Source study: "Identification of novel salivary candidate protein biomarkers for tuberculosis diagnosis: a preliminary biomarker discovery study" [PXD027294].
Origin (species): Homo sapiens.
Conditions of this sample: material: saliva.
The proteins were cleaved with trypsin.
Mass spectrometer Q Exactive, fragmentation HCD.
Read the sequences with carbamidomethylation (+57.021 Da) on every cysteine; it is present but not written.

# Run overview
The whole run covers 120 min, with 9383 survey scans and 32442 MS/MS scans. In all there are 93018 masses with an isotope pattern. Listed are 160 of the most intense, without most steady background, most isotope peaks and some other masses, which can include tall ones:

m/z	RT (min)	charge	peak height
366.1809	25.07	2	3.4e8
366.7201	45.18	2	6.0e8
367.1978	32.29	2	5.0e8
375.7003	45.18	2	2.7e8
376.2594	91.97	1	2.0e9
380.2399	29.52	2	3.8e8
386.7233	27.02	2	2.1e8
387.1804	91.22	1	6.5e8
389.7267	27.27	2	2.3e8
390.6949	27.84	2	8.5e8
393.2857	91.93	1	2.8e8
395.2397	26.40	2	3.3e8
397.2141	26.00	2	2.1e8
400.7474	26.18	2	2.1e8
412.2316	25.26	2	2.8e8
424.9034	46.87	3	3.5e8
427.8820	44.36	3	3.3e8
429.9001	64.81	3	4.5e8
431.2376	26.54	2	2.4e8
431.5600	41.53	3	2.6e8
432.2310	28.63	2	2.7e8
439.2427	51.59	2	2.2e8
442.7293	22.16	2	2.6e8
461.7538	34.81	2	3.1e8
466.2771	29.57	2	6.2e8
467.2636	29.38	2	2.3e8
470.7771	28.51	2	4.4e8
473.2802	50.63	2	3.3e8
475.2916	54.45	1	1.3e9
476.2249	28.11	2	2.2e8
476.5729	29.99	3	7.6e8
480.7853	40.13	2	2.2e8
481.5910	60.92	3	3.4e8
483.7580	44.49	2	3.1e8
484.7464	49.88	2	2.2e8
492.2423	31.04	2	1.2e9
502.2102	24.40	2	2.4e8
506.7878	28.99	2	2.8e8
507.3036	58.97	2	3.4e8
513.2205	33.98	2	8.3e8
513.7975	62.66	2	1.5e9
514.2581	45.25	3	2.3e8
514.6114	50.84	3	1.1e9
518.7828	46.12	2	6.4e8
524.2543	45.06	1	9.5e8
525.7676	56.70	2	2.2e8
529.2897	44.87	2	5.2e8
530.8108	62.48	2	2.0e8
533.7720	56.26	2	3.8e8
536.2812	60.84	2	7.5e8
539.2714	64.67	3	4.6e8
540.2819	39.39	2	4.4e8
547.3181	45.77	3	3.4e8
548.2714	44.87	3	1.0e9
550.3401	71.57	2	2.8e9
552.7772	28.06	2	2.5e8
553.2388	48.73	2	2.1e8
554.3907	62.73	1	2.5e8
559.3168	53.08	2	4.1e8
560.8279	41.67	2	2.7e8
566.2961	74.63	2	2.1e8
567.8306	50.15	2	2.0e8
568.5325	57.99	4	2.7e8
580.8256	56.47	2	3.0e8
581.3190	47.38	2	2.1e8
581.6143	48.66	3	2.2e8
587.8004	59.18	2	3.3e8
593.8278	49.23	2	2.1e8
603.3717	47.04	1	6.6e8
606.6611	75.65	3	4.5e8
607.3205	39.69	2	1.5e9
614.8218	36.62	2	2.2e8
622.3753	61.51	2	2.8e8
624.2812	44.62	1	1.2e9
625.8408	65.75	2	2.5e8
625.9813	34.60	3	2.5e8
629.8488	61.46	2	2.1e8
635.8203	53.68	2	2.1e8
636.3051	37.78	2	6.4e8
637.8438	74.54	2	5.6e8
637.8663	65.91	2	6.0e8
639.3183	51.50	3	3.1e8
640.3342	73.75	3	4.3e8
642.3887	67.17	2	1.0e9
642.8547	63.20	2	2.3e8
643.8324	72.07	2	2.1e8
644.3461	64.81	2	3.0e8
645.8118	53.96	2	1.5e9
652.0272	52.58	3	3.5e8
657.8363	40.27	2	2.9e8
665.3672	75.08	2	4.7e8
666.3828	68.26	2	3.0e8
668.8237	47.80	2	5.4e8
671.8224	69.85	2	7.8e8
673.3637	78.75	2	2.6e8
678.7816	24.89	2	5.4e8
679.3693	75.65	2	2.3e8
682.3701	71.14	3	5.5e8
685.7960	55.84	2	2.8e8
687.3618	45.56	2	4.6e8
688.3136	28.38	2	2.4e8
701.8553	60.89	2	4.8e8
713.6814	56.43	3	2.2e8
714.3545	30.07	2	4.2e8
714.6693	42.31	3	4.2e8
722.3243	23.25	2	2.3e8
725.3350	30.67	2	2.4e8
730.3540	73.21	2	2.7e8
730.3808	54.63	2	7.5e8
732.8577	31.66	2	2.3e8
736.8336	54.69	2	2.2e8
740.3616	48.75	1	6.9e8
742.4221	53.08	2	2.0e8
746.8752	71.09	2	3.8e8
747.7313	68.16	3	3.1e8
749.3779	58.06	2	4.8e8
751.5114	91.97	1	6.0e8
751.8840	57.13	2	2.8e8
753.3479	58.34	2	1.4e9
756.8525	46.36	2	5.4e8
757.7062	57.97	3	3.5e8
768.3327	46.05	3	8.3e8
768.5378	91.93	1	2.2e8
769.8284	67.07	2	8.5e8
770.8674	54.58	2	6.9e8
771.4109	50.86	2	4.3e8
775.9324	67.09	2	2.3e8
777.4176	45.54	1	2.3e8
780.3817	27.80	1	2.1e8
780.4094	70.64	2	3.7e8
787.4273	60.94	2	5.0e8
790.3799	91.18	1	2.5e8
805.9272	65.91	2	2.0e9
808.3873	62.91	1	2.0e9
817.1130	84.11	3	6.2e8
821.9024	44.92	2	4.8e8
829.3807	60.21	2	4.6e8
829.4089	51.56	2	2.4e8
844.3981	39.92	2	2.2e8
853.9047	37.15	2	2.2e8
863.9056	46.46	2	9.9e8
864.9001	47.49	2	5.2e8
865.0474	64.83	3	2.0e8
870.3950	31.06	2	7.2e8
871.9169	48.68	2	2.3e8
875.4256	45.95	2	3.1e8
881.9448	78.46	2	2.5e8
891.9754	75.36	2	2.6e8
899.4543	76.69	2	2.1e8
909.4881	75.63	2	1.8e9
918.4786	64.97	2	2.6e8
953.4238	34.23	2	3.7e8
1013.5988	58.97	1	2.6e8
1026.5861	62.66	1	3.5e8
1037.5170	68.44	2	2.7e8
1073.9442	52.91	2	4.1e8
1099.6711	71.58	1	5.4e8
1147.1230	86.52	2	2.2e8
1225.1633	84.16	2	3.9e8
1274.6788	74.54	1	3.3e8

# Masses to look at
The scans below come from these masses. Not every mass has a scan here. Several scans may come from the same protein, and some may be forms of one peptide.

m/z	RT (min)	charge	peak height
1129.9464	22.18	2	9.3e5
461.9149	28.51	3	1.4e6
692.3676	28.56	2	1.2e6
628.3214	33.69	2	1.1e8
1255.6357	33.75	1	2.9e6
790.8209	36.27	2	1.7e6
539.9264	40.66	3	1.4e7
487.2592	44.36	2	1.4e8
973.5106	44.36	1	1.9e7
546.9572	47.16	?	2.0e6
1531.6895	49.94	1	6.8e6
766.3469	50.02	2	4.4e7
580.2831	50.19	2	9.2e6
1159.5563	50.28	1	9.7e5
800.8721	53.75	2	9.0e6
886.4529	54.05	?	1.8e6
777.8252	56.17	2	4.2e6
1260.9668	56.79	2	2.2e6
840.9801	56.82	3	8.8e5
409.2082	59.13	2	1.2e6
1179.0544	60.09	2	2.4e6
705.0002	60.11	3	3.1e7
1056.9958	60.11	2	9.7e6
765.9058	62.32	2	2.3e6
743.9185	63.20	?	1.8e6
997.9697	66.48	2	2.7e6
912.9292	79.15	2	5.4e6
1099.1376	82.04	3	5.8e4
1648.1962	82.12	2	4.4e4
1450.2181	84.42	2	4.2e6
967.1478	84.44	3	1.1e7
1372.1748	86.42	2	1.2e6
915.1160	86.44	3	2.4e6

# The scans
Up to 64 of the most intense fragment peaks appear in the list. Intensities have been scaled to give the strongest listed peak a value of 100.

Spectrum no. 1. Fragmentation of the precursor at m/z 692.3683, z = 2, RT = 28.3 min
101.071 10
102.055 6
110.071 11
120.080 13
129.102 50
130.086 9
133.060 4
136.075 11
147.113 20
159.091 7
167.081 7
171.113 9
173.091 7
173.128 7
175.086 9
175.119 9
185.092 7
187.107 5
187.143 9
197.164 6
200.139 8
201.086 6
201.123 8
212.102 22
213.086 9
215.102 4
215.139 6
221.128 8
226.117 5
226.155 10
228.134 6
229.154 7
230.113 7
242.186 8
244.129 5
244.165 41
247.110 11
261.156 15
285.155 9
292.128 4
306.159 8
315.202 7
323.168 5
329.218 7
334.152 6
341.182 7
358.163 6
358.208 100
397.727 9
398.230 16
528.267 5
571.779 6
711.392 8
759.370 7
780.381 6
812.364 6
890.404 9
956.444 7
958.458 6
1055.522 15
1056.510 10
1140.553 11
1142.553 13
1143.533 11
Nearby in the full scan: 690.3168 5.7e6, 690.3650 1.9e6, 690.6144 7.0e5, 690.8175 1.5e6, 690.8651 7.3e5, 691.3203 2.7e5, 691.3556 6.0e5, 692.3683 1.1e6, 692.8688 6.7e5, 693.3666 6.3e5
Putative peptide: KLSPSCPDALAPK (prob. 99%)
Protein: Mucin-5B (MUC5B, Q9HC84) (or a close relative)
Peak labels: 129.102 (y(1)-18); 130.086 (y(1)-17); 147.113 (y(1)); 226.155 (y(2)-18); 242.186 (b(2)); 244.165 (y(2)); 315.202 (y(3)); 329.218 (b(3)); 528.267 (y(10)^2); 571.779 (y(11)^2); 711.392 (y(7)); 956.444 (b(9)); 958.458 (y(9)); 1055.522 (y(10)); 1140.553 (b(11)); 1142.553 (y(11))

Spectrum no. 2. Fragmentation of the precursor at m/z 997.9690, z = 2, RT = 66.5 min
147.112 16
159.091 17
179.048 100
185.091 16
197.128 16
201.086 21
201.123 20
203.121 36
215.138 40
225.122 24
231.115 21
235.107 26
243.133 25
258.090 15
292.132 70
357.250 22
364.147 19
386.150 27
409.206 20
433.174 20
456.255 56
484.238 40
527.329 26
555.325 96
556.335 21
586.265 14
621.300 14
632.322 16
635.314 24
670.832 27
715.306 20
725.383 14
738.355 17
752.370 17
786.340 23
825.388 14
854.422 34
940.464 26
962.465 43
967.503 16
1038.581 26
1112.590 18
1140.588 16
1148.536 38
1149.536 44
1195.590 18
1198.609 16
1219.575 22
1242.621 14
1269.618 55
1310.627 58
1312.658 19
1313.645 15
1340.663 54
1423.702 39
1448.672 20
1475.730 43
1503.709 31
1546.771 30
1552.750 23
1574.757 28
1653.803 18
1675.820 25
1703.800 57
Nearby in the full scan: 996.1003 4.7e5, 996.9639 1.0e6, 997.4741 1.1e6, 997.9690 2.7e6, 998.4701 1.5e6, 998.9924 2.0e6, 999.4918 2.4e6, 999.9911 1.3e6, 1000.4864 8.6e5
Putative peptide: GRLEVPCQSLEAYAELC (prob. 99%)
Protein: Mucin-5B (MUC5B, Q9HC84)
Peak labels: 179.048 (y(1)); 292.132 (y(2)); 364.147 (internal EAY); 386.150 (internal PCQ); 456.255 (b(4)); 527.329 (a(5)); 555.325 (b(5)); 586.265 (internal PCQSL); 635.314 (b(11)^2); 670.832 (b(12)^2); 715.306 (internal PCQSLE); 752.370 (b(13)^2); 940.464 (b(8)); 1112.590 (a(10)); 1140.588 (b(10)); 1269.618 (b(11)); 1312.658 (a(12)); 1340.663 (b(12)); 1475.730 (a(13)); 1503.709 (b(13)); 1546.771 (a(14)); 1574.757 (b(14)); 1703.800 (b(15))

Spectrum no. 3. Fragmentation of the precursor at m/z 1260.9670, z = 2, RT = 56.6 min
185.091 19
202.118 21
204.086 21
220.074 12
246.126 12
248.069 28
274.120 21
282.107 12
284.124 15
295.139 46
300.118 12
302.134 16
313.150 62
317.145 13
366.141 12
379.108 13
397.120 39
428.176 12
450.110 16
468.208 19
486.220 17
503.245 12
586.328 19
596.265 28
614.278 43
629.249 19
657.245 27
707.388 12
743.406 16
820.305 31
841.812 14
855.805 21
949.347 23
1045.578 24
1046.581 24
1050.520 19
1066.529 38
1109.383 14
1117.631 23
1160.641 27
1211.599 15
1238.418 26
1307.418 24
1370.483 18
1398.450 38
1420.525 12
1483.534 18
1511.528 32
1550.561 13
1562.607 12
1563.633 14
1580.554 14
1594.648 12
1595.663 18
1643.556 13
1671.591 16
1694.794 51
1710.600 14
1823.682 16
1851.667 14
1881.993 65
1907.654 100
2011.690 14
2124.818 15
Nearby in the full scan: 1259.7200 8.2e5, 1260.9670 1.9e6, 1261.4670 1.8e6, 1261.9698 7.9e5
Putative peptide: VSDPSQPCDFHYECECICSM (prob. 90%)
Protein: Mucin-5B (MUC5B, Q9HC84)
Peak labels: 282.107 (internal SDP-18); 284.124 (b(3)-18); 295.139 (internal PSQ-18); 300.118 (internal SDP); 302.134 (b(3)); 313.150 (internal PSQ); 379.108 (y(3)-18); 397.120 (y(3)); 428.176 (internal DPSQ); 450.110 (internal CEC); 468.208 (b(5)-18); 486.220 (b(5)); 596.265 (b(6)-18); 614.278 (b(6)); 657.245 (internal PCDFH); 820.305 (internal PCDFHY); 1370.483 (y(10)-18); 1562.607 (b(13)); 1851.667 (b(15)); 1907.654 (y(14)); 2124.818 (b(17))

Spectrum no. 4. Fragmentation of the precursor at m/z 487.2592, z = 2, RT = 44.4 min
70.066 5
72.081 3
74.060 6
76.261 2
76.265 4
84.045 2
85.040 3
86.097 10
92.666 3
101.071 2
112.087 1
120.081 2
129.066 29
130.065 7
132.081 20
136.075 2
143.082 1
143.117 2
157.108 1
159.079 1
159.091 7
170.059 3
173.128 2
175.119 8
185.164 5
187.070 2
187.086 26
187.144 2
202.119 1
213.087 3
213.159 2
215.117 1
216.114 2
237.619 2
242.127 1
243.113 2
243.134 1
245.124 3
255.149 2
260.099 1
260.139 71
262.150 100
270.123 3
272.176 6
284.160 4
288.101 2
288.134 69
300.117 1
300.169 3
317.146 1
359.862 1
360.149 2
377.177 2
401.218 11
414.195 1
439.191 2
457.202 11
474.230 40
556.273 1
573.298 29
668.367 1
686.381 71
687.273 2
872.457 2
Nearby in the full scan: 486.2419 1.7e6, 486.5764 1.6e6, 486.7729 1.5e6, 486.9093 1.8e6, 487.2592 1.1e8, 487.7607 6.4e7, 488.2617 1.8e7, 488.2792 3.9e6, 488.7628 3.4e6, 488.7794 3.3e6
Putative peptide: TWLVPDSR (prob. 99%)
Protein: Mucin-5B (MUC5B, Q9HC84)
Peak labels: 70.066 (imm. P); 72.081 (imm. V); 74.060 (a(1)); 86.097 (imm. L/I); 112.087 (imm. R-17); 157.108 (y(1)-18); 159.091 (imm. W); 175.119 (y(1)); 185.164 (internal LV-28); 213.087 (internal PD); 213.159 (internal LV); 237.619 (y(4)^2); 245.124 (y(2)-17); 260.139 (a(2)); 262.150 (y(2)); 270.123 (b(2)-18); 272.176 (internal WL-28); 288.134 (b(2)); 300.117 (internal PDS); 300.169 (internal WL); 360.149 (y(3)-17); 377.177 (y(3)); 401.218 (b(3)); 457.202 (y(4)-17); 474.230 (y(4)); 556.273 (y(5)-17); 573.298 (y(5)); 668.367 (y(6)-18); 686.381 (y(6)); 872.457 (y(7))

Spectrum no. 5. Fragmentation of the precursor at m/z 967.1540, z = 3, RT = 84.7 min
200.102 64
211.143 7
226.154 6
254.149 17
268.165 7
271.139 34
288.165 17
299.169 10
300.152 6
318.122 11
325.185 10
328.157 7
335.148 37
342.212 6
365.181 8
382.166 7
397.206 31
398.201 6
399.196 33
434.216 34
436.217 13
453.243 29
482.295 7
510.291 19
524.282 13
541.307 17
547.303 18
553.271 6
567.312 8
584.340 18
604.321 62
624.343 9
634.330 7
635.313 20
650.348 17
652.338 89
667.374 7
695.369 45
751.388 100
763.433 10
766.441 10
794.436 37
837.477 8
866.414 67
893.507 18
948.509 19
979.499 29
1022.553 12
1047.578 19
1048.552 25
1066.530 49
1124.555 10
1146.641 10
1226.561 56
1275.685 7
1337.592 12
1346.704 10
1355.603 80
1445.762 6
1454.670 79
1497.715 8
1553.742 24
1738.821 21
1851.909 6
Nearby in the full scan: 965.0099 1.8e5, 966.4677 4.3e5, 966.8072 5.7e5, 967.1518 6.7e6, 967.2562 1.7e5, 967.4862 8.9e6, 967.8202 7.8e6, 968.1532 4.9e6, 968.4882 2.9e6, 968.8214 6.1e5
Putative peptide: AQAQPGVPLGELGQVVECSLDFGLVCR (prob. 99%)
Protein: Mucin-5B (MUC5B, Q9HC84)
Peak labels: 200.102 (b(2)); 211.143 (internal PL); 254.149 (internal PGV); 268.165 (internal PLG); 271.139 (b(3)); 299.169 (internal LGQ); 300.152 (internal LGE); 318.122 (y(2)-17); 335.148 (y(2)); 382.166 (b(4)-17); 397.206 (internal PLGE); 399.196 (b(4)); 434.216 (y(3)); 510.291 (internal PLGEL); 547.303 (y(4)); 553.271 (b(6)); 567.312 (internal PLGELG); 604.321 (y(5)); 624.343 (a(7)); 634.330 (b(7)-18); 635.313 (b(7)-17); 652.338 (b(7)); 751.388 (y(6)); 866.414 (y(7)); 979.499 (y(8)); 1066.530 (y(9)); 1124.555 (y(20)^2); 1226.561 (y(10)); 1337.592 (y(11)-18); 1346.704 (b(14)); 1355.603 (y(11)); 1445.762 (b(15)); 1454.670 (y(12)); 1553.742 (y(13)); 1738.821 (y(15)); 1851.909 (y(16))

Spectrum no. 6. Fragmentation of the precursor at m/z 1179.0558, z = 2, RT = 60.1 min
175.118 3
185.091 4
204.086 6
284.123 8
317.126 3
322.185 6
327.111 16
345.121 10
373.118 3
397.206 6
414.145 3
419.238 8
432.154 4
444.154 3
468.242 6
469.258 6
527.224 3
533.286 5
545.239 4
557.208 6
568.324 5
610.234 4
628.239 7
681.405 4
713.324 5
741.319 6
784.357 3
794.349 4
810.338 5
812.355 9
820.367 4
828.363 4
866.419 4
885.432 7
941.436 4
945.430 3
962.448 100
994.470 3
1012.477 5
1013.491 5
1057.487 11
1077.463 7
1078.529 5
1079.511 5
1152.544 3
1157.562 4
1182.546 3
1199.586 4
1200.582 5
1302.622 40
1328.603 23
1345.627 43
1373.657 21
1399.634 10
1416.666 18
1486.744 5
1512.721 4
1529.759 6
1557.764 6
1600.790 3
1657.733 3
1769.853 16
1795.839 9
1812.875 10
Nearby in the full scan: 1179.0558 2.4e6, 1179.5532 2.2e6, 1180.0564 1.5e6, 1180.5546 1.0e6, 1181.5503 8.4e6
Putative peptide: LSPSCPDALAPK[Carbamyl]DPCTANPFR (prob. 90%)
Protein: Mucin-5B (MUC5B, Q9HC84) (or a close relative)
Peak labels: 175.118 (y(1)); 185.091 (internal SP); 284.123 (internal PDA); 322.185 (y(2)); 327.111 (internal PSC-18); 345.121 (internal PSC); 373.118 (internal CPD); 397.206 (internal PDAL); 419.238 (y(3)); 432.154 (internal SPSC); 444.154 (internal CPDA); 468.242 (internal PDALA); 527.224 (b(5)-18); 533.286 (y(4)); 545.239 (b(5)); 628.239 (internal PSCPDA); 810.338 (b(8)-18); 828.363 (b(8)); 941.436 (b(9)); 945.430 (y(8)-17); 962.448 (y(8)); 994.470 (b(10)-18); 1012.477 (b(10)); 1077.463 (y(9)); 1328.603 (y(11)-17); 1345.627 (y(11)); 1399.634 (y(12)-17); 1416.666 (y(12)); 1512.721 (y(13)-17); 1529.759 (y(13)); 1600.790 (y(14)); 1795.839 (y(16)-17); 1812.875 (y(16))

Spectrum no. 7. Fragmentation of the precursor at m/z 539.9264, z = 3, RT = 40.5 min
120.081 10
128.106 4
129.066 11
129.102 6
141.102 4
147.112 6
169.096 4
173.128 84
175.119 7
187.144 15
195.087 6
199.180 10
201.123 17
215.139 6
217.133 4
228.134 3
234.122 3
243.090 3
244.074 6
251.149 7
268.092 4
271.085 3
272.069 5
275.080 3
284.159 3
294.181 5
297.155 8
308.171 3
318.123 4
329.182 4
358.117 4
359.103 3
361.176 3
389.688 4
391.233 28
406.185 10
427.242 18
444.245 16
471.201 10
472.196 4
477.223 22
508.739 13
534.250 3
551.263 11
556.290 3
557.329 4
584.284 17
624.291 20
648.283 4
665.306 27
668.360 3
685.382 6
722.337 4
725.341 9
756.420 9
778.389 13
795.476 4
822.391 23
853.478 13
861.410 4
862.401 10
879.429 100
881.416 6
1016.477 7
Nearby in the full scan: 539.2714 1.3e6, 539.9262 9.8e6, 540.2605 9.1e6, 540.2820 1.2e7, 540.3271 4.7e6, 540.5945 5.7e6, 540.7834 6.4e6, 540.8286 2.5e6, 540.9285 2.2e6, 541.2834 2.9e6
Putative peptide: QCSILHGPTFAACR (prob. 99%)
Protein: Mucin-5B (MUC5B, Q9HC84)
Peak labels: 120.081 (imm. F); 175.119 (y(1)); 195.087 (y(3)-17^2); 251.149 (internal LH); 271.085 (b(2)-18); 272.069 (b(2)-17); 308.171 (internal LHG); 318.123 (y(2)-17); 358.117 (b(3)-18); 359.103 (b(3)-17); 361.176 (b(6)-18^2); 389.688 (b(7)-18^2); 406.185 (y(3)); 471.201 (b(4)-18); 477.223 (y(4)); 508.739 (y(9)^2); 534.250 (parent-17^3); 584.284 (b(5)-18); 624.291 (y(5)); 648.283 (internal PTFAAC); 722.337 (b(13)^2); 725.341 (y(6)); 822.391 (y(7)); 861.410 (y(8)-18); 1016.477 (y(9))
Probable co-eluting peptide: TVTINCPFK (2+, m/z 540.28): 147.112 (y(1)); 201.123 (b(2)); 294.181 (y(2)); 391.233 (y(3)); 551.263 (y(4)); 665.306 (y(5)); 778.389 (y(6))

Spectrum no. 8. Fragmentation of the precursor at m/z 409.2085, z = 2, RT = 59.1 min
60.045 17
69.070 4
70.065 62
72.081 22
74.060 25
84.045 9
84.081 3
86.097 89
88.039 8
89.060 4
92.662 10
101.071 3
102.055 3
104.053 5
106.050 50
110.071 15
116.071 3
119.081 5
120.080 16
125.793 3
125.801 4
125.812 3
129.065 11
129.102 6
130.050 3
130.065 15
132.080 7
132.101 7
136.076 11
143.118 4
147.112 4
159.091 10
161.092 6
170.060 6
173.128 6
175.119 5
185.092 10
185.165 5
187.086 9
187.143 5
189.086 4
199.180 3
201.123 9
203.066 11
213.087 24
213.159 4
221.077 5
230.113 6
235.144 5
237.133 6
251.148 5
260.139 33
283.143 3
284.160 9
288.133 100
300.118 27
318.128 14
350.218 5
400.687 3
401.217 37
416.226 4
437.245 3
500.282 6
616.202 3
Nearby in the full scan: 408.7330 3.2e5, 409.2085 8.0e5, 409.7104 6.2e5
Compared with scan 4, the neutral mass is about 156.10 Da lighter. Recurring here: scan 4's b(2) and b(3). Moved by the same mass: that scan's y(2) to 106.050 (y(1) here), y(3) to 221.077 (y(2) here), y(4) to 318.128 (y(3) here).
Putative peptide: TWLVPDS (prob. 95%)
Protein: Mucin-5B (MUC5B, Q9HC84)
Peak labels: 60.045 (imm. S); 70.065 (imm. P); 72.081 (imm. V); 74.060 (a(1)); 86.097 (imm. L/I); 88.039 (y(1)-18); 106.050 (y(1)); 159.091 (imm. W); 185.092 (internal PD-28); 185.165 (internal LV-28); 203.066 (y(2)-18); 213.087 (internal PD); 213.159 (internal LV); 221.077 (y(2)); 260.139 (a(2)); 288.133 (b(2)); 300.118 (y(3)-18); 318.128 (y(3)); 401.217 (b(3)); 500.282 (b(4))

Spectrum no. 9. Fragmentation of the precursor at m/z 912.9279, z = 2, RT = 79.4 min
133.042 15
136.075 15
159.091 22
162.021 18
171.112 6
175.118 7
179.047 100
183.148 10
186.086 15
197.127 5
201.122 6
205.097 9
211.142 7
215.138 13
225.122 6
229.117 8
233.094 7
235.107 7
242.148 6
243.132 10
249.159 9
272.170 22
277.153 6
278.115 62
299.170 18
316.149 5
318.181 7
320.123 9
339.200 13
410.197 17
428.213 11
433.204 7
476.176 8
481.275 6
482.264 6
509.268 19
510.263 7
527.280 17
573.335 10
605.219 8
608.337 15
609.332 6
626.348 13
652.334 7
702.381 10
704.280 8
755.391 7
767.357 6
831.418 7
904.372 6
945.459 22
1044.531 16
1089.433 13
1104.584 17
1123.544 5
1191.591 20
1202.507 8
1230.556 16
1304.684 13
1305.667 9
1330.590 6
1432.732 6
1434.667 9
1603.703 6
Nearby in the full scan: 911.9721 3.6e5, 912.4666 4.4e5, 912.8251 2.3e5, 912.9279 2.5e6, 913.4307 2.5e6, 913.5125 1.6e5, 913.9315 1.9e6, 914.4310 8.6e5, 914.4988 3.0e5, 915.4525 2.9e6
Putative peptide: ELGQVVECSLDFGLVC (prob. 99%)
Protein: Mucin-5B (MUC5B, Q9HC84)
Peak labels: 133.042 (imm. C(cam)); 171.112 (internal LG); 179.047 (y(1)); 186.086 (internal GQ); 201.122 (internal SL); 205.097 (internal FG); 215.138 (a(2)); 225.122 (b(2)-18); 229.117 (internal VE); 243.132 (b(2)); 278.115 (y(2)); 299.170 (internal LGQ); 316.149 (internal SLD); 318.181 (internal FGL); 320.123 (internal DFG); 410.197 (b(4)-18); 428.213 (b(4)); 433.204 (internal LDFG); 476.176 (internal VECS); 509.268 (b(5)-18); 527.280 (b(5)); 608.337 (b(6)-18); 626.348 (b(6)); 755.391 (b(7)); 1230.556 (b(11))

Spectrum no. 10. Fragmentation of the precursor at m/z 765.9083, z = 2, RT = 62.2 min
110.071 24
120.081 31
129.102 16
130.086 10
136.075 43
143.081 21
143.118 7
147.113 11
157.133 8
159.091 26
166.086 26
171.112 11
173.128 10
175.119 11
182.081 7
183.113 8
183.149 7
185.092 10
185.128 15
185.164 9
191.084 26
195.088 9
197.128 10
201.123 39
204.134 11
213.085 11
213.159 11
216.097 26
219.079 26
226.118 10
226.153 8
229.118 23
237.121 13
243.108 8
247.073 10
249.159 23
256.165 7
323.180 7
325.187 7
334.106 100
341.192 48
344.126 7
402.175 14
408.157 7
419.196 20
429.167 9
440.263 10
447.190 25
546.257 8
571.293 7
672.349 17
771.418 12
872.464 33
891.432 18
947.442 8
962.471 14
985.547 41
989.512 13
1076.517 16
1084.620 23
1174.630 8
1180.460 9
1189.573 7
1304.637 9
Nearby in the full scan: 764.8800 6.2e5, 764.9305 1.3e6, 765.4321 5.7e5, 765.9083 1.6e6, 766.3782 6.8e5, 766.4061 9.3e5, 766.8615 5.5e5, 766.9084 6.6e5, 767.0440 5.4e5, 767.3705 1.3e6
Putative peptide: SMDIVLTVTMVHGK (prob. 99%)
Protein: Mucin-5B (MUC5B, Q9HC84)
Peak labels: 110.071 (imm. H); 129.102 (y(1)-18); 130.086 (y(1)-17); 147.113 (y(1)); 173.128 (internal TV-28); 183.113 (internal TV-18); 185.164 (internal IV-28); 191.084 (a(2)); 195.088 (internal HG); 201.123 (internal TV); 204.134 (y(2)); 213.159 (internal IV); 219.079 (b(2)); 229.118 (internal DI); 247.073 (internal MD); 323.180 (y(3)-18); 334.106 (b(3)); 341.192 (y(3)); 419.196 (a(4)); 440.263 (y(4)); 447.190 (b(4)); 546.257 (b(5)); 672.349 (y(6)); 771.418 (y(7)); 872.464 (y(8)); 985.547 (y(9)); 1084.620 (y(10))

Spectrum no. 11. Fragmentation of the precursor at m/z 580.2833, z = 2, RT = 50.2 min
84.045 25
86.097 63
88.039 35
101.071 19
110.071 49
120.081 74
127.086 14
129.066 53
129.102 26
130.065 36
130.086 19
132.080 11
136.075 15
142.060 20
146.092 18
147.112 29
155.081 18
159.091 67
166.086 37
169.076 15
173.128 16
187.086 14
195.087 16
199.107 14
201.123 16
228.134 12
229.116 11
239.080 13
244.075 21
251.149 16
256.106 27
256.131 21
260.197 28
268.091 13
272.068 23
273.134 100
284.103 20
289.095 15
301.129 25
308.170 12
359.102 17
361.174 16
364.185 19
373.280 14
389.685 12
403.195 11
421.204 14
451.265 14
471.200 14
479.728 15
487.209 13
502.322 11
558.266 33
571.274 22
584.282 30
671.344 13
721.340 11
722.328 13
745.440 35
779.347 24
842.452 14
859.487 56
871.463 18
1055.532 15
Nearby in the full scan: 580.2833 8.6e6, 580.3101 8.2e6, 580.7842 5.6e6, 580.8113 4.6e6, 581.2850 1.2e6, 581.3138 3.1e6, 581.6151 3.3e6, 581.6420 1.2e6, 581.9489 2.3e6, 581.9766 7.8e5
Relative to scan 7, the neutral mass is about 458.21 Da lighter. Moved by the same mass: scan 7's y(5) to 166.086 (y(1) here), y(7) to 364.185 (y(3) here), y(9) to 558.266 (y(5) here).
Putative peptide: QCSILHGPTF (prob. 99%)
Protein: Mucin-5B (MUC5B, Q9HC84) (or a close relative)
Peak labels: 84.045 (imm. Q-17); 86.097 (imm. L/I); 101.071 (a(1)); 110.071 (imm. H); 120.081 (imm. F); 166.086 (y(1)); 272.068 (b(2)-17); 289.095 (b(2)); 308.170 (internal LHG); 359.102 (b(3)-17); 361.174 (b(6)-18^2); 364.185 (y(3)); 389.685 (b(7)-18^2); 403.195 (y(4)-18); 421.204 (y(4)); 451.265 (internal SILH); 471.200 (b(4)-18); 558.266 (y(5)); 571.274 (parent-18^2); 584.282 (b(5)-18); 671.344 (y(6)); 721.340 (b(6)-18); 722.328 (b(6)-17); 779.347 (b(7)-17); 871.463 (y(8))

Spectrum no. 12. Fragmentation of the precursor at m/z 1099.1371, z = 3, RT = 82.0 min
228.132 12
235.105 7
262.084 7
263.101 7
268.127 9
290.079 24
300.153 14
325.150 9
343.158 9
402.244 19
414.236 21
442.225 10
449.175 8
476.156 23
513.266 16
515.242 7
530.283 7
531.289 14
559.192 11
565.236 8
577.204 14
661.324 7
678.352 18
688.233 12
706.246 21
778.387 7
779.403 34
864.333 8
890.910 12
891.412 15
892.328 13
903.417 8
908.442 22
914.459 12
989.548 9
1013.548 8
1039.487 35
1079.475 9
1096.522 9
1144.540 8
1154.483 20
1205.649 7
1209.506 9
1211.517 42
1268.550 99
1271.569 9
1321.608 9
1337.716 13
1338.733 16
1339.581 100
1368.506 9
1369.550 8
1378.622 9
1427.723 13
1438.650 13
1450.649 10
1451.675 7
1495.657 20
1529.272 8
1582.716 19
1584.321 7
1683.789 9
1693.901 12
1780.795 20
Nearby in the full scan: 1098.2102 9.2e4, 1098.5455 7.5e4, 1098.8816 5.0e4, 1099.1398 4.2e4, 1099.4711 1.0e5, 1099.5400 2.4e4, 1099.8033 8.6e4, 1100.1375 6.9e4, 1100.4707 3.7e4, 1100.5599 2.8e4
Putative peptide: CEWTEWFDVDFPTSGVAGGDMETFENIR (prob. 99%)
Protein: Mucin-5B (MUC5B, Q9HC84)
Peak labels: 228.132 (internal NI); 235.105 (internal FD-28); 262.084 (a(2)); 263.101 (internal FD); 290.079 (b(2)); 343.158 (internal PTSG); 402.244 (y(3)); 442.225 (internal PTSGV); 476.156 (b(3)); 513.266 (y(4)-18); 531.289 (y(4)); 559.192 (b(4)-18); 577.204 (b(4)); 661.324 (y(5)-17); 678.352 (y(5)); 688.233 (b(5)-18); 706.246 (b(5)); 779.403 (y(6)); 864.333 (a(6)); 890.910 (y(17)^2); 891.412 (y(7)-17); 892.328 (b(6)); 908.442 (y(7)); 1039.487 (y(8)); 1211.517 (y(10)); 1268.550 (y(11)); 1321.608 (y(12)-18); 1339.581 (y(12)); 1368.506 (b(10)); 1438.650 (y(13)); 1495.657 (y(14)); 1582.716 (y(15)); 1683.789 (y(16)); 1780.795 (y(17))

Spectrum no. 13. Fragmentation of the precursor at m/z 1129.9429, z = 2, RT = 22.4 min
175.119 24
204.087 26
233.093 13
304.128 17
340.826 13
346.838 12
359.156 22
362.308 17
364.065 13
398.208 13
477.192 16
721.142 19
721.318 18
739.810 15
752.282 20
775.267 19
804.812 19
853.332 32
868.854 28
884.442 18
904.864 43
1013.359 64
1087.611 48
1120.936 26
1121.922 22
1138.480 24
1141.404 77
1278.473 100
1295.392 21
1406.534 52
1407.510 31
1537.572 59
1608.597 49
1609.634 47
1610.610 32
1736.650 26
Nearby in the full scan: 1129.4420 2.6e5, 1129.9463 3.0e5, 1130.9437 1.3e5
Putative peptide: YSAEAQAMQHQCTCCQER at M+1 (prob. 90%)
Protein: Mucin-5B (MUC5B, Q9HC84)
Peak labels: 175.119 (y(1)); 233.093 (b(2)-18); 304.128 (b(3)-18); 359.156 (internal SAEA); 721.318 (b(7)); 752.282 (y(5)); 804.812 (y(12)^2); 853.332 (y(6)); 868.854 (y(13)^2); 1013.359 (y(7)); 1120.936 (parent-17^2); 1141.404 (y(8)); 1278.473 (y(9)); 1406.534 (y(10)); 1537.572 (y(11)); 1608.597 (y(12)); 1736.650 (y(13))

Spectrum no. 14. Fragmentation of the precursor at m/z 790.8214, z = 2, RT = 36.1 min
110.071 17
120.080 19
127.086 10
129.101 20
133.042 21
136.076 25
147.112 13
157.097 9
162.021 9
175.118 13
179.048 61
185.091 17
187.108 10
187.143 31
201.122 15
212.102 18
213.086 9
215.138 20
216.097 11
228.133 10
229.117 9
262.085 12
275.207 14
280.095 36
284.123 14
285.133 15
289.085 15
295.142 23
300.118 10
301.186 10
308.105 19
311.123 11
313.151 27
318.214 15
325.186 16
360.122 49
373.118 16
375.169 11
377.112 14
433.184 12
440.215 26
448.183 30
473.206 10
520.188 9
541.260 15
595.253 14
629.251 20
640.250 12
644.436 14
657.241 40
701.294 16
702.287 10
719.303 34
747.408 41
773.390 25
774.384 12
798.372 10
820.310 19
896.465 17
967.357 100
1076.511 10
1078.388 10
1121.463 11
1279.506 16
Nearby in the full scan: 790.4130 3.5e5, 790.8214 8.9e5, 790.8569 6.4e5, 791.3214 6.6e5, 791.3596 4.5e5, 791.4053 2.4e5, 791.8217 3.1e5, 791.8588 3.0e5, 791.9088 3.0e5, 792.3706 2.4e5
Putative peptide: VSDPSQPCDFHYE (prob. 99%)
Protein: Mucin-5B (MUC5B, Q9HC84)
Peak labels: 110.071 (imm. H); 120.080 (imm. F); 133.042 (imm. C(cam)); 136.076 (imm. Y); 187.108 (b(2)); 284.123 (b(3)-18); 295.142 (internal PSQ-18); 300.118 (internal SDP); 311.123 (y(2)); 313.151 (internal PSQ); 373.118 (internal PCD); 448.183 (y(3)); 520.188 (internal PCDF); 595.253 (y(4)); 640.250 (y(10)^2); 657.241 (internal PCDFH); 820.310 (internal PCDFHY); 967.357 (y(7)); 1078.388 (y(8)-17); 1279.506 (y(10))

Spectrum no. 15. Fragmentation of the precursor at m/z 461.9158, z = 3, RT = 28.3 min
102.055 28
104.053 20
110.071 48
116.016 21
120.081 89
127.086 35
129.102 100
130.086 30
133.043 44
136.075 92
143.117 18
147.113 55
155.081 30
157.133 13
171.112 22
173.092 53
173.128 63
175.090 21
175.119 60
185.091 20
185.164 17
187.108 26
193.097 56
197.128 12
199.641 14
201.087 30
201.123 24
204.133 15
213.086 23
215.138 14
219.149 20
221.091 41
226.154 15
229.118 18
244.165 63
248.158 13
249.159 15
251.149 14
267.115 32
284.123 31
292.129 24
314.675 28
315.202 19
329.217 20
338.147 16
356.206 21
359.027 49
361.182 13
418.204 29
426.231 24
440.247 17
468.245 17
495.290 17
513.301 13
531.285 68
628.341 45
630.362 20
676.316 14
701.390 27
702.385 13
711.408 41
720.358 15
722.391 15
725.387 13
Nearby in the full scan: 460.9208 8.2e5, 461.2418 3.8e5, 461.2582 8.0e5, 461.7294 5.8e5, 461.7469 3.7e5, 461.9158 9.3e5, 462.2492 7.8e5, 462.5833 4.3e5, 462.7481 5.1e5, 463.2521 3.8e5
The same neutral mass as scan 1, at another charge and at about the same time. The peaks in common include scan 1's b(3), y(1), y(2), y(3) and y(7).
Putative peptide: KLSPSCPDALAPK (prob. 90%)
Protein: Mucin-5B (MUC5B, Q9HC84) (or a close relative)
Peak labels: 129.102 (y(1)-18); 130.086 (y(1)-17); 133.043 (imm. C(cam)); 147.113 (y(1)); 226.154 (y(2)-18); 244.165 (y(2)); 315.202 (y(3)); 329.217 (b(3)); 356.206 (y(7)^2); 495.290 (b(5)-18); 513.301 (b(5)); 711.408 (y(7))

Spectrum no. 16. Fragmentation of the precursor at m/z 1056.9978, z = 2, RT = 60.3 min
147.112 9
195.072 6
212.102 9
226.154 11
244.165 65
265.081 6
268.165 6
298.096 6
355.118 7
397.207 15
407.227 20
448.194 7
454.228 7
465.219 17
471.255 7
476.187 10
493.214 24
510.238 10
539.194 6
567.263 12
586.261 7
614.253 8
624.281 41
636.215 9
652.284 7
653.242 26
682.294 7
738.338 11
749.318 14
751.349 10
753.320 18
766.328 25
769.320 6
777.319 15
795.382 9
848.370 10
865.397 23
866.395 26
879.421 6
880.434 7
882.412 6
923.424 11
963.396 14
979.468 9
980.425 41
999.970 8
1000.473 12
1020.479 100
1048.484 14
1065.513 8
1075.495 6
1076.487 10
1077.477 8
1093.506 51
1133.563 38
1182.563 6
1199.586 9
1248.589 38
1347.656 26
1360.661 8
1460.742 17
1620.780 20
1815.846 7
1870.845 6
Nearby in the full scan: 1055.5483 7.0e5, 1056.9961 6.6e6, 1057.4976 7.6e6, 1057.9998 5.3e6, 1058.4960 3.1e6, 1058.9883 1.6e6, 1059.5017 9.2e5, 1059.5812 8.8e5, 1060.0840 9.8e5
Putative peptide: NPSGHCLVDLPGLEGCYPK (prob. 99%)
Protein: Mucin-5B (MUC5B, Q9HC84)
Peak labels: 147.112 (y(1)); 212.102 (b(2)); 226.154 (y(2)-18); 244.165 (y(2)); 268.165 (internal LPG); 298.096 (internal HC); 355.118 (internal GHC); 397.207 (internal PGLE); 407.227 (y(3)); 454.228 (internal PGLEG); 465.219 (a(5)); 476.187 (b(5)-17); 493.214 (b(5)); 567.263 (y(4)); 624.281 (y(5)); 636.215 (b(6)-17); 652.284 (internal PSGHCL); 653.242 (b(6)); 738.338 (a(7)); 753.320 (y(6)); 766.328 (b(7)); 848.370 (b(8)-17); 865.397 (b(8)); 879.421 (y(15)^2); 923.424 (y(8)); 963.396 (b(9)-17); 980.425 (b(9)); 999.970 (y(18)^2); 1000.473 (y(18)^2 M+1); 1020.479 (y(9)); 1048.484 (parent-17^2); 1065.513 (a(10)); 1075.495 (b(10)-18); 1076.487 (b(10)-17); 1093.506 (b(10)); 1133.563 (y(10)); 1248.589 (y(11)); 1347.656 (y(12)); 1360.661 (b(13)); 1460.742 (y(13)); 1620.780 (y(14))

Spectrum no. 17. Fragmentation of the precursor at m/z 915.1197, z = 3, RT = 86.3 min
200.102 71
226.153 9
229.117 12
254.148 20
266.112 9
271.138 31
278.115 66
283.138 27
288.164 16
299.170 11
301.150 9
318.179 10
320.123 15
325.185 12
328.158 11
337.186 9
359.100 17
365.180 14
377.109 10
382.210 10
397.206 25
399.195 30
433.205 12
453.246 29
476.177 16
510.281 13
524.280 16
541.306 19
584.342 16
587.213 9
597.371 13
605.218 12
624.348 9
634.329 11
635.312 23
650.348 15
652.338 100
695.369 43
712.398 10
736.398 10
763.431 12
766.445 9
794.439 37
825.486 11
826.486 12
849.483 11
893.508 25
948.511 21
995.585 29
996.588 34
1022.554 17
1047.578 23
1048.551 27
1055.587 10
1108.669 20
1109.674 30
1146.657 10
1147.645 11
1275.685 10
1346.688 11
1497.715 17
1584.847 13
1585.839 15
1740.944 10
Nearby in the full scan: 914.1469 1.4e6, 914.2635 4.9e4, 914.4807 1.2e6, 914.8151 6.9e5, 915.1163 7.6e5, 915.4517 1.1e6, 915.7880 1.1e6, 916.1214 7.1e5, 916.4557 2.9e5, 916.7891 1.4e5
Against scan 5, the neutral mass is about 156.10 Da lighter. Recurring here: scan 5's b(2), b(3), b(4), b(7) and b(14). Moved by the same mass: scan 5's y(3) to 278.115 (y(2) here).
Putative peptide: AQAQPGVPLGELGQVVECSLDFGLVC (prob. 90%)
Protein: Mucin-5B (MUC5B, Q9HC84)
Peak labels: 200.102 (b(2)); 254.148 (internal PGV); 271.138 (b(3)); 278.115 (y(2)); 283.138 (internal QPG); 299.170 (internal LGQ); 318.179 (internal FGL); 320.123 (internal DFG); 328.158 (internal QAQ); 359.100 (internal ECS-18); 377.109 (internal ECS); 397.206 (internal PLGE); 399.195 (b(4)); 433.205 (internal LDFG); 476.177 (internal VECS); 634.329 (b(7)-18); 635.312 (b(7)-17); 652.338 (b(7)); 1346.688 (b(14))

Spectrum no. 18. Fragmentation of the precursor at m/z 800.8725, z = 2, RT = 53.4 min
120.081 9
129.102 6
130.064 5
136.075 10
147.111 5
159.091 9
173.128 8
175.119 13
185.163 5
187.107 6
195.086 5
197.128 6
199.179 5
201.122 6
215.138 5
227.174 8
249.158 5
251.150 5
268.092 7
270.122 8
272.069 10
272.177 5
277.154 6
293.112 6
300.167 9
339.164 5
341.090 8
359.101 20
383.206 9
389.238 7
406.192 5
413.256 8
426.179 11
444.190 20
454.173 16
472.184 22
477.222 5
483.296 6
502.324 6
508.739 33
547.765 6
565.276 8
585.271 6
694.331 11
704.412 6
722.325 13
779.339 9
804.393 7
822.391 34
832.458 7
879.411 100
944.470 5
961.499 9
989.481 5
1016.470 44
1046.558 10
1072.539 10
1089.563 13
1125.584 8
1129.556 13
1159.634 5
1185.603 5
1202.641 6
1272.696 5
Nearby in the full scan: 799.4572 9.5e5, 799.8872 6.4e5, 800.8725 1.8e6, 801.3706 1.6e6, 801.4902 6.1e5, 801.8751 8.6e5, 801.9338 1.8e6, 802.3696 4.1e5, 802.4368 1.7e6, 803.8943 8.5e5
Against scan 7, the neutral mass is about 17.03 Da lighter. Shared peaks include that scan's y(1), y(4), y(7), y(9) and y(9)^2.
Putative peptide: [Gln->pyro-Glu]-QCSILHGPTFAACR (prob. 99%)
Protein: Mucin-5B (MUC5B, Q9HC84)
Peak labels: 120.081 (imm. F); 173.128 (internal SI-28); 175.119 (y(1)); 195.086 (internal HG); 199.179 (internal IL-28); 201.122 (internal SI); 227.174 (internal IL); 251.150 (internal LH); 272.069 (b(2)); 341.090 (b(3)-18); 359.101 (b(3)); 444.190 (a(4)); 454.173 (b(4)-18); 472.184 (b(4)); 477.222 (y(4)); 508.739 (y(9)^2); 565.276 (y(10)^2); 585.271 (b(5)); 694.331 (a(6)); 722.325 (b(6)); 822.391 (y(7)); 879.411 (y(8)); 1016.470 (y(9)); 1129.556 (y(10))

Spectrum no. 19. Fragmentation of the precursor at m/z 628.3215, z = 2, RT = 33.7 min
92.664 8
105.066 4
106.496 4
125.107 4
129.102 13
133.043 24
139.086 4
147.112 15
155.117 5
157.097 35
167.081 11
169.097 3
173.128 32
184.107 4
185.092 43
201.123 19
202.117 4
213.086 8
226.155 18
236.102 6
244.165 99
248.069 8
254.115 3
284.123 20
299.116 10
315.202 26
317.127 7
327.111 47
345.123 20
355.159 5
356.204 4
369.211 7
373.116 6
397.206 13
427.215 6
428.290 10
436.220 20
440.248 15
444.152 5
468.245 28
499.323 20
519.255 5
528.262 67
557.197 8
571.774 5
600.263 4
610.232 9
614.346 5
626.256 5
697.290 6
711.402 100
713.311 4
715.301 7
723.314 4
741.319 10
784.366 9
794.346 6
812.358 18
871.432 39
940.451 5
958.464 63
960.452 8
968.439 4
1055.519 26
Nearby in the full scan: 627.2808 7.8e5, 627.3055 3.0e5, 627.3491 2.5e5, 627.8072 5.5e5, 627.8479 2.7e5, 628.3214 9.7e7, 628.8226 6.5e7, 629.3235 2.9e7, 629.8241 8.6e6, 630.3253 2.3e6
Relative to scan 1, the neutral mass is about 128.09 Da lighter. Recurring here: scan 1's y(1), y(2), y(3), y(7), y(9), y(10), y(10)^2 and y(11)^2. Shifted by that mass: scan 1's b(3) to 201.123 (b(2) here).
Putative peptide: LSPSCPDALAPK (prob. 99%)
Protein: Mucin-5B (MUC5B, Q9HC84) (or a close relative)
Peak labels: 129.102 (y(1)-18); 133.043 (imm. C(cam)); 147.112 (y(1)); 157.097 (internal SP-28); 167.081 (internal SP-18); 169.097 (internal AP); 173.128 (a(2)); 185.092 (internal SP); 201.123 (b(2)); 213.086 (internal PD); 226.155 (y(2)-18); 244.165 (y(2)); 248.069 (internal SC); 284.123 (internal PDA); 315.202 (y(3)); 327.111 (internal PSC-18); 345.123 (internal PSC); 356.204 (y(7)^2); 373.116 (internal CPD); 397.206 (internal PDAL); 427.215 (y(8)-18^2); 428.290 (y(4)); 436.220 (y(8)^2); 444.152 (internal CPDA); 468.245 (internal PDALA); 499.323 (y(5)); 519.255 (y(10)-18^2); 528.262 (y(10)^2); 557.197 (internal PSCPD); 571.774 (y(11)^2); 614.346 (y(6)); 711.402 (y(7)); 871.432 (y(8)); 940.451 (y(9)-18); 958.464 (y(9)); 1055.519 (y(10))

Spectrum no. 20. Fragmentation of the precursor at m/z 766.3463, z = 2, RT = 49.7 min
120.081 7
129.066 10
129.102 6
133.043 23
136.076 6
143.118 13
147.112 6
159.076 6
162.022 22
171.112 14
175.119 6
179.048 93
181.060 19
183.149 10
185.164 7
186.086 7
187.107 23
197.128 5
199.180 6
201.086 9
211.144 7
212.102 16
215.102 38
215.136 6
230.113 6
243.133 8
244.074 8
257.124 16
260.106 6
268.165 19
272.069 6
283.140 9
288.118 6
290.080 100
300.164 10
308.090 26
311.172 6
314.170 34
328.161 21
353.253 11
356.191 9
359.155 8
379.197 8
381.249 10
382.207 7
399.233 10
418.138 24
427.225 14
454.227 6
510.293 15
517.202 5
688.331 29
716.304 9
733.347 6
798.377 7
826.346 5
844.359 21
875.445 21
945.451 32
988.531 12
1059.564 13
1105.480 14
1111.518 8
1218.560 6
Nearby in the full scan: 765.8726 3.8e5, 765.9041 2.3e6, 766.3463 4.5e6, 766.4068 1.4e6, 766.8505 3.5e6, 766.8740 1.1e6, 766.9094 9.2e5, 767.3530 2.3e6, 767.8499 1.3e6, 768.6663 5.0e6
Putative peptide: AAGGAVCEQPLGLEC (prob. 99%)
Protein: Mucin-5B (MUC5B, Q9HC84)
Peak labels: 129.066 (internal AG); 133.043 (imm. C(cam)); 143.118 (internal AV-28); 171.112 (internal AV); 179.048 (y(1)); 183.149 (internal PL-28); 186.086 (internal AGG); 211.144 (internal PL); 243.133 (internal LE); 257.124 (b(4)); 260.106 (internal VC); 268.165 (internal PLG); 290.080 (y(2)-18); 300.164 (a(5)); 308.090 (y(2)); 328.161 (b(5)); 381.249 (internal PLGL); 399.233 (a(6)); 418.138 (internal CEQ); 427.225 (b(6)); 510.293 (internal PLGLE); 688.331 (y(6)); 716.304 (b(8)); 798.377 (y(7)-18); 826.346 (b(9)-18); 844.359 (b(9)); 1111.518 (b(12))

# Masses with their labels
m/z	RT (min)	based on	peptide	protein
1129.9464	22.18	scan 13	YSAEAQAMQHQCTCCQER at M+1	MUC5B
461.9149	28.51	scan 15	KLSPSCPDALAPK	MUC5B (or a close relative)
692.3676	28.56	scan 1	KLSPSCPDALAPK	MUC5B (or a close relative)
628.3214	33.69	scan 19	LSPSCPDALAPK	MUC5B (or a close relative)
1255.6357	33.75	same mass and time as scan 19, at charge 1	LSPSCPDALAPK	MUC5B (or a close relative)
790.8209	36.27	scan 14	VSDPSQPCDFHYE	MUC5B
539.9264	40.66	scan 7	QCSILHGPTFAACR	MUC5B
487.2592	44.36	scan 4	TWLVPDSR	MUC5B
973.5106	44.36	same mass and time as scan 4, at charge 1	TWLVPDSR	MUC5B
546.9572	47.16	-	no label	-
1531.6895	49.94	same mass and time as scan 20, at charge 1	AAGGAVCEQPLGLEC	MUC5B
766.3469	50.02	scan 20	AAGGAVCEQPLGLEC	MUC5B
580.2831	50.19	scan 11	QCSILHGPTF	MUC5B (or a close relative)
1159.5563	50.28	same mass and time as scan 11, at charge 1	QCSILHGPTF	MUC5B (or a close relative)
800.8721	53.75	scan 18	[Gln->pyro-Glu]-QCSILHGPTFAACR	MUC5B
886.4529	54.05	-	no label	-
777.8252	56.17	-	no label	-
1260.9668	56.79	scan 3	VSDPSQPCDFHYECECICSM	MUC5B
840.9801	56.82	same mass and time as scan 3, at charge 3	VSDPSQPCDFHYECECICSM	MUC5B
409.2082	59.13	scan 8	TWLVPDS	MUC5B
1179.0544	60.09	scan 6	LSPSCPDALAPK[Carbamyl]DPCTANPFR	MUC5B (or a close relative)
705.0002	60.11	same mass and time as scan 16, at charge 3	NPSGHCLVDLPGLEGCYPK	MUC5B
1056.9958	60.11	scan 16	NPSGHCLVDLPGLEGCYPK	MUC5B
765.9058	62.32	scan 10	SMDIVLTVTMVHGK	MUC5B
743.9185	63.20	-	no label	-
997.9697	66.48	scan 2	GRLEVPCQSLEAYAELC	MUC5B
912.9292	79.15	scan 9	ELGQVVECSLDFGLVC	MUC5B
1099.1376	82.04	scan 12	CEWTEWFDVDFPTSGVAGGDMETFENIR	MUC5B
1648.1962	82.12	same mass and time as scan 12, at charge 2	CEWTEWFDVDFPTSGVAGGDMETFENIR	MUC5B
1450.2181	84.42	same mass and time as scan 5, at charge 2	AQAQPGVPLGELGQVVECSLDFGLVCR	MUC5B
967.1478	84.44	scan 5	AQAQPGVPLGELGQVVECSLDFGLVCR	MUC5B
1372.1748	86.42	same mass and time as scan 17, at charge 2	AQAQPGVPLGELGQVVECSLDFGLVC	MUC5B
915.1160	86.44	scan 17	AQAQPGVPLGELGQVVECSLDFGLVC	MUC5B

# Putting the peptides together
- Scans 1, 2, 3, 4, 5, 6, 7, 8, 9, 10, 11, 12, 13, 14, 15, 16, 17, 18, 19 and 20: 18 peptides of Mucin-5B (MUC5B, Q9HC84). These scans cover residues 1056-1077, 1084-1097, 1181-1199, 1788-1815, 2346-2360, 2372-2387, 4176-4202, 5058-5077, 5142-5155, 5249-5256, 5322-5338 and 5691-5708 of its 5762 residues. 4 of the peptides could also come from a close relative.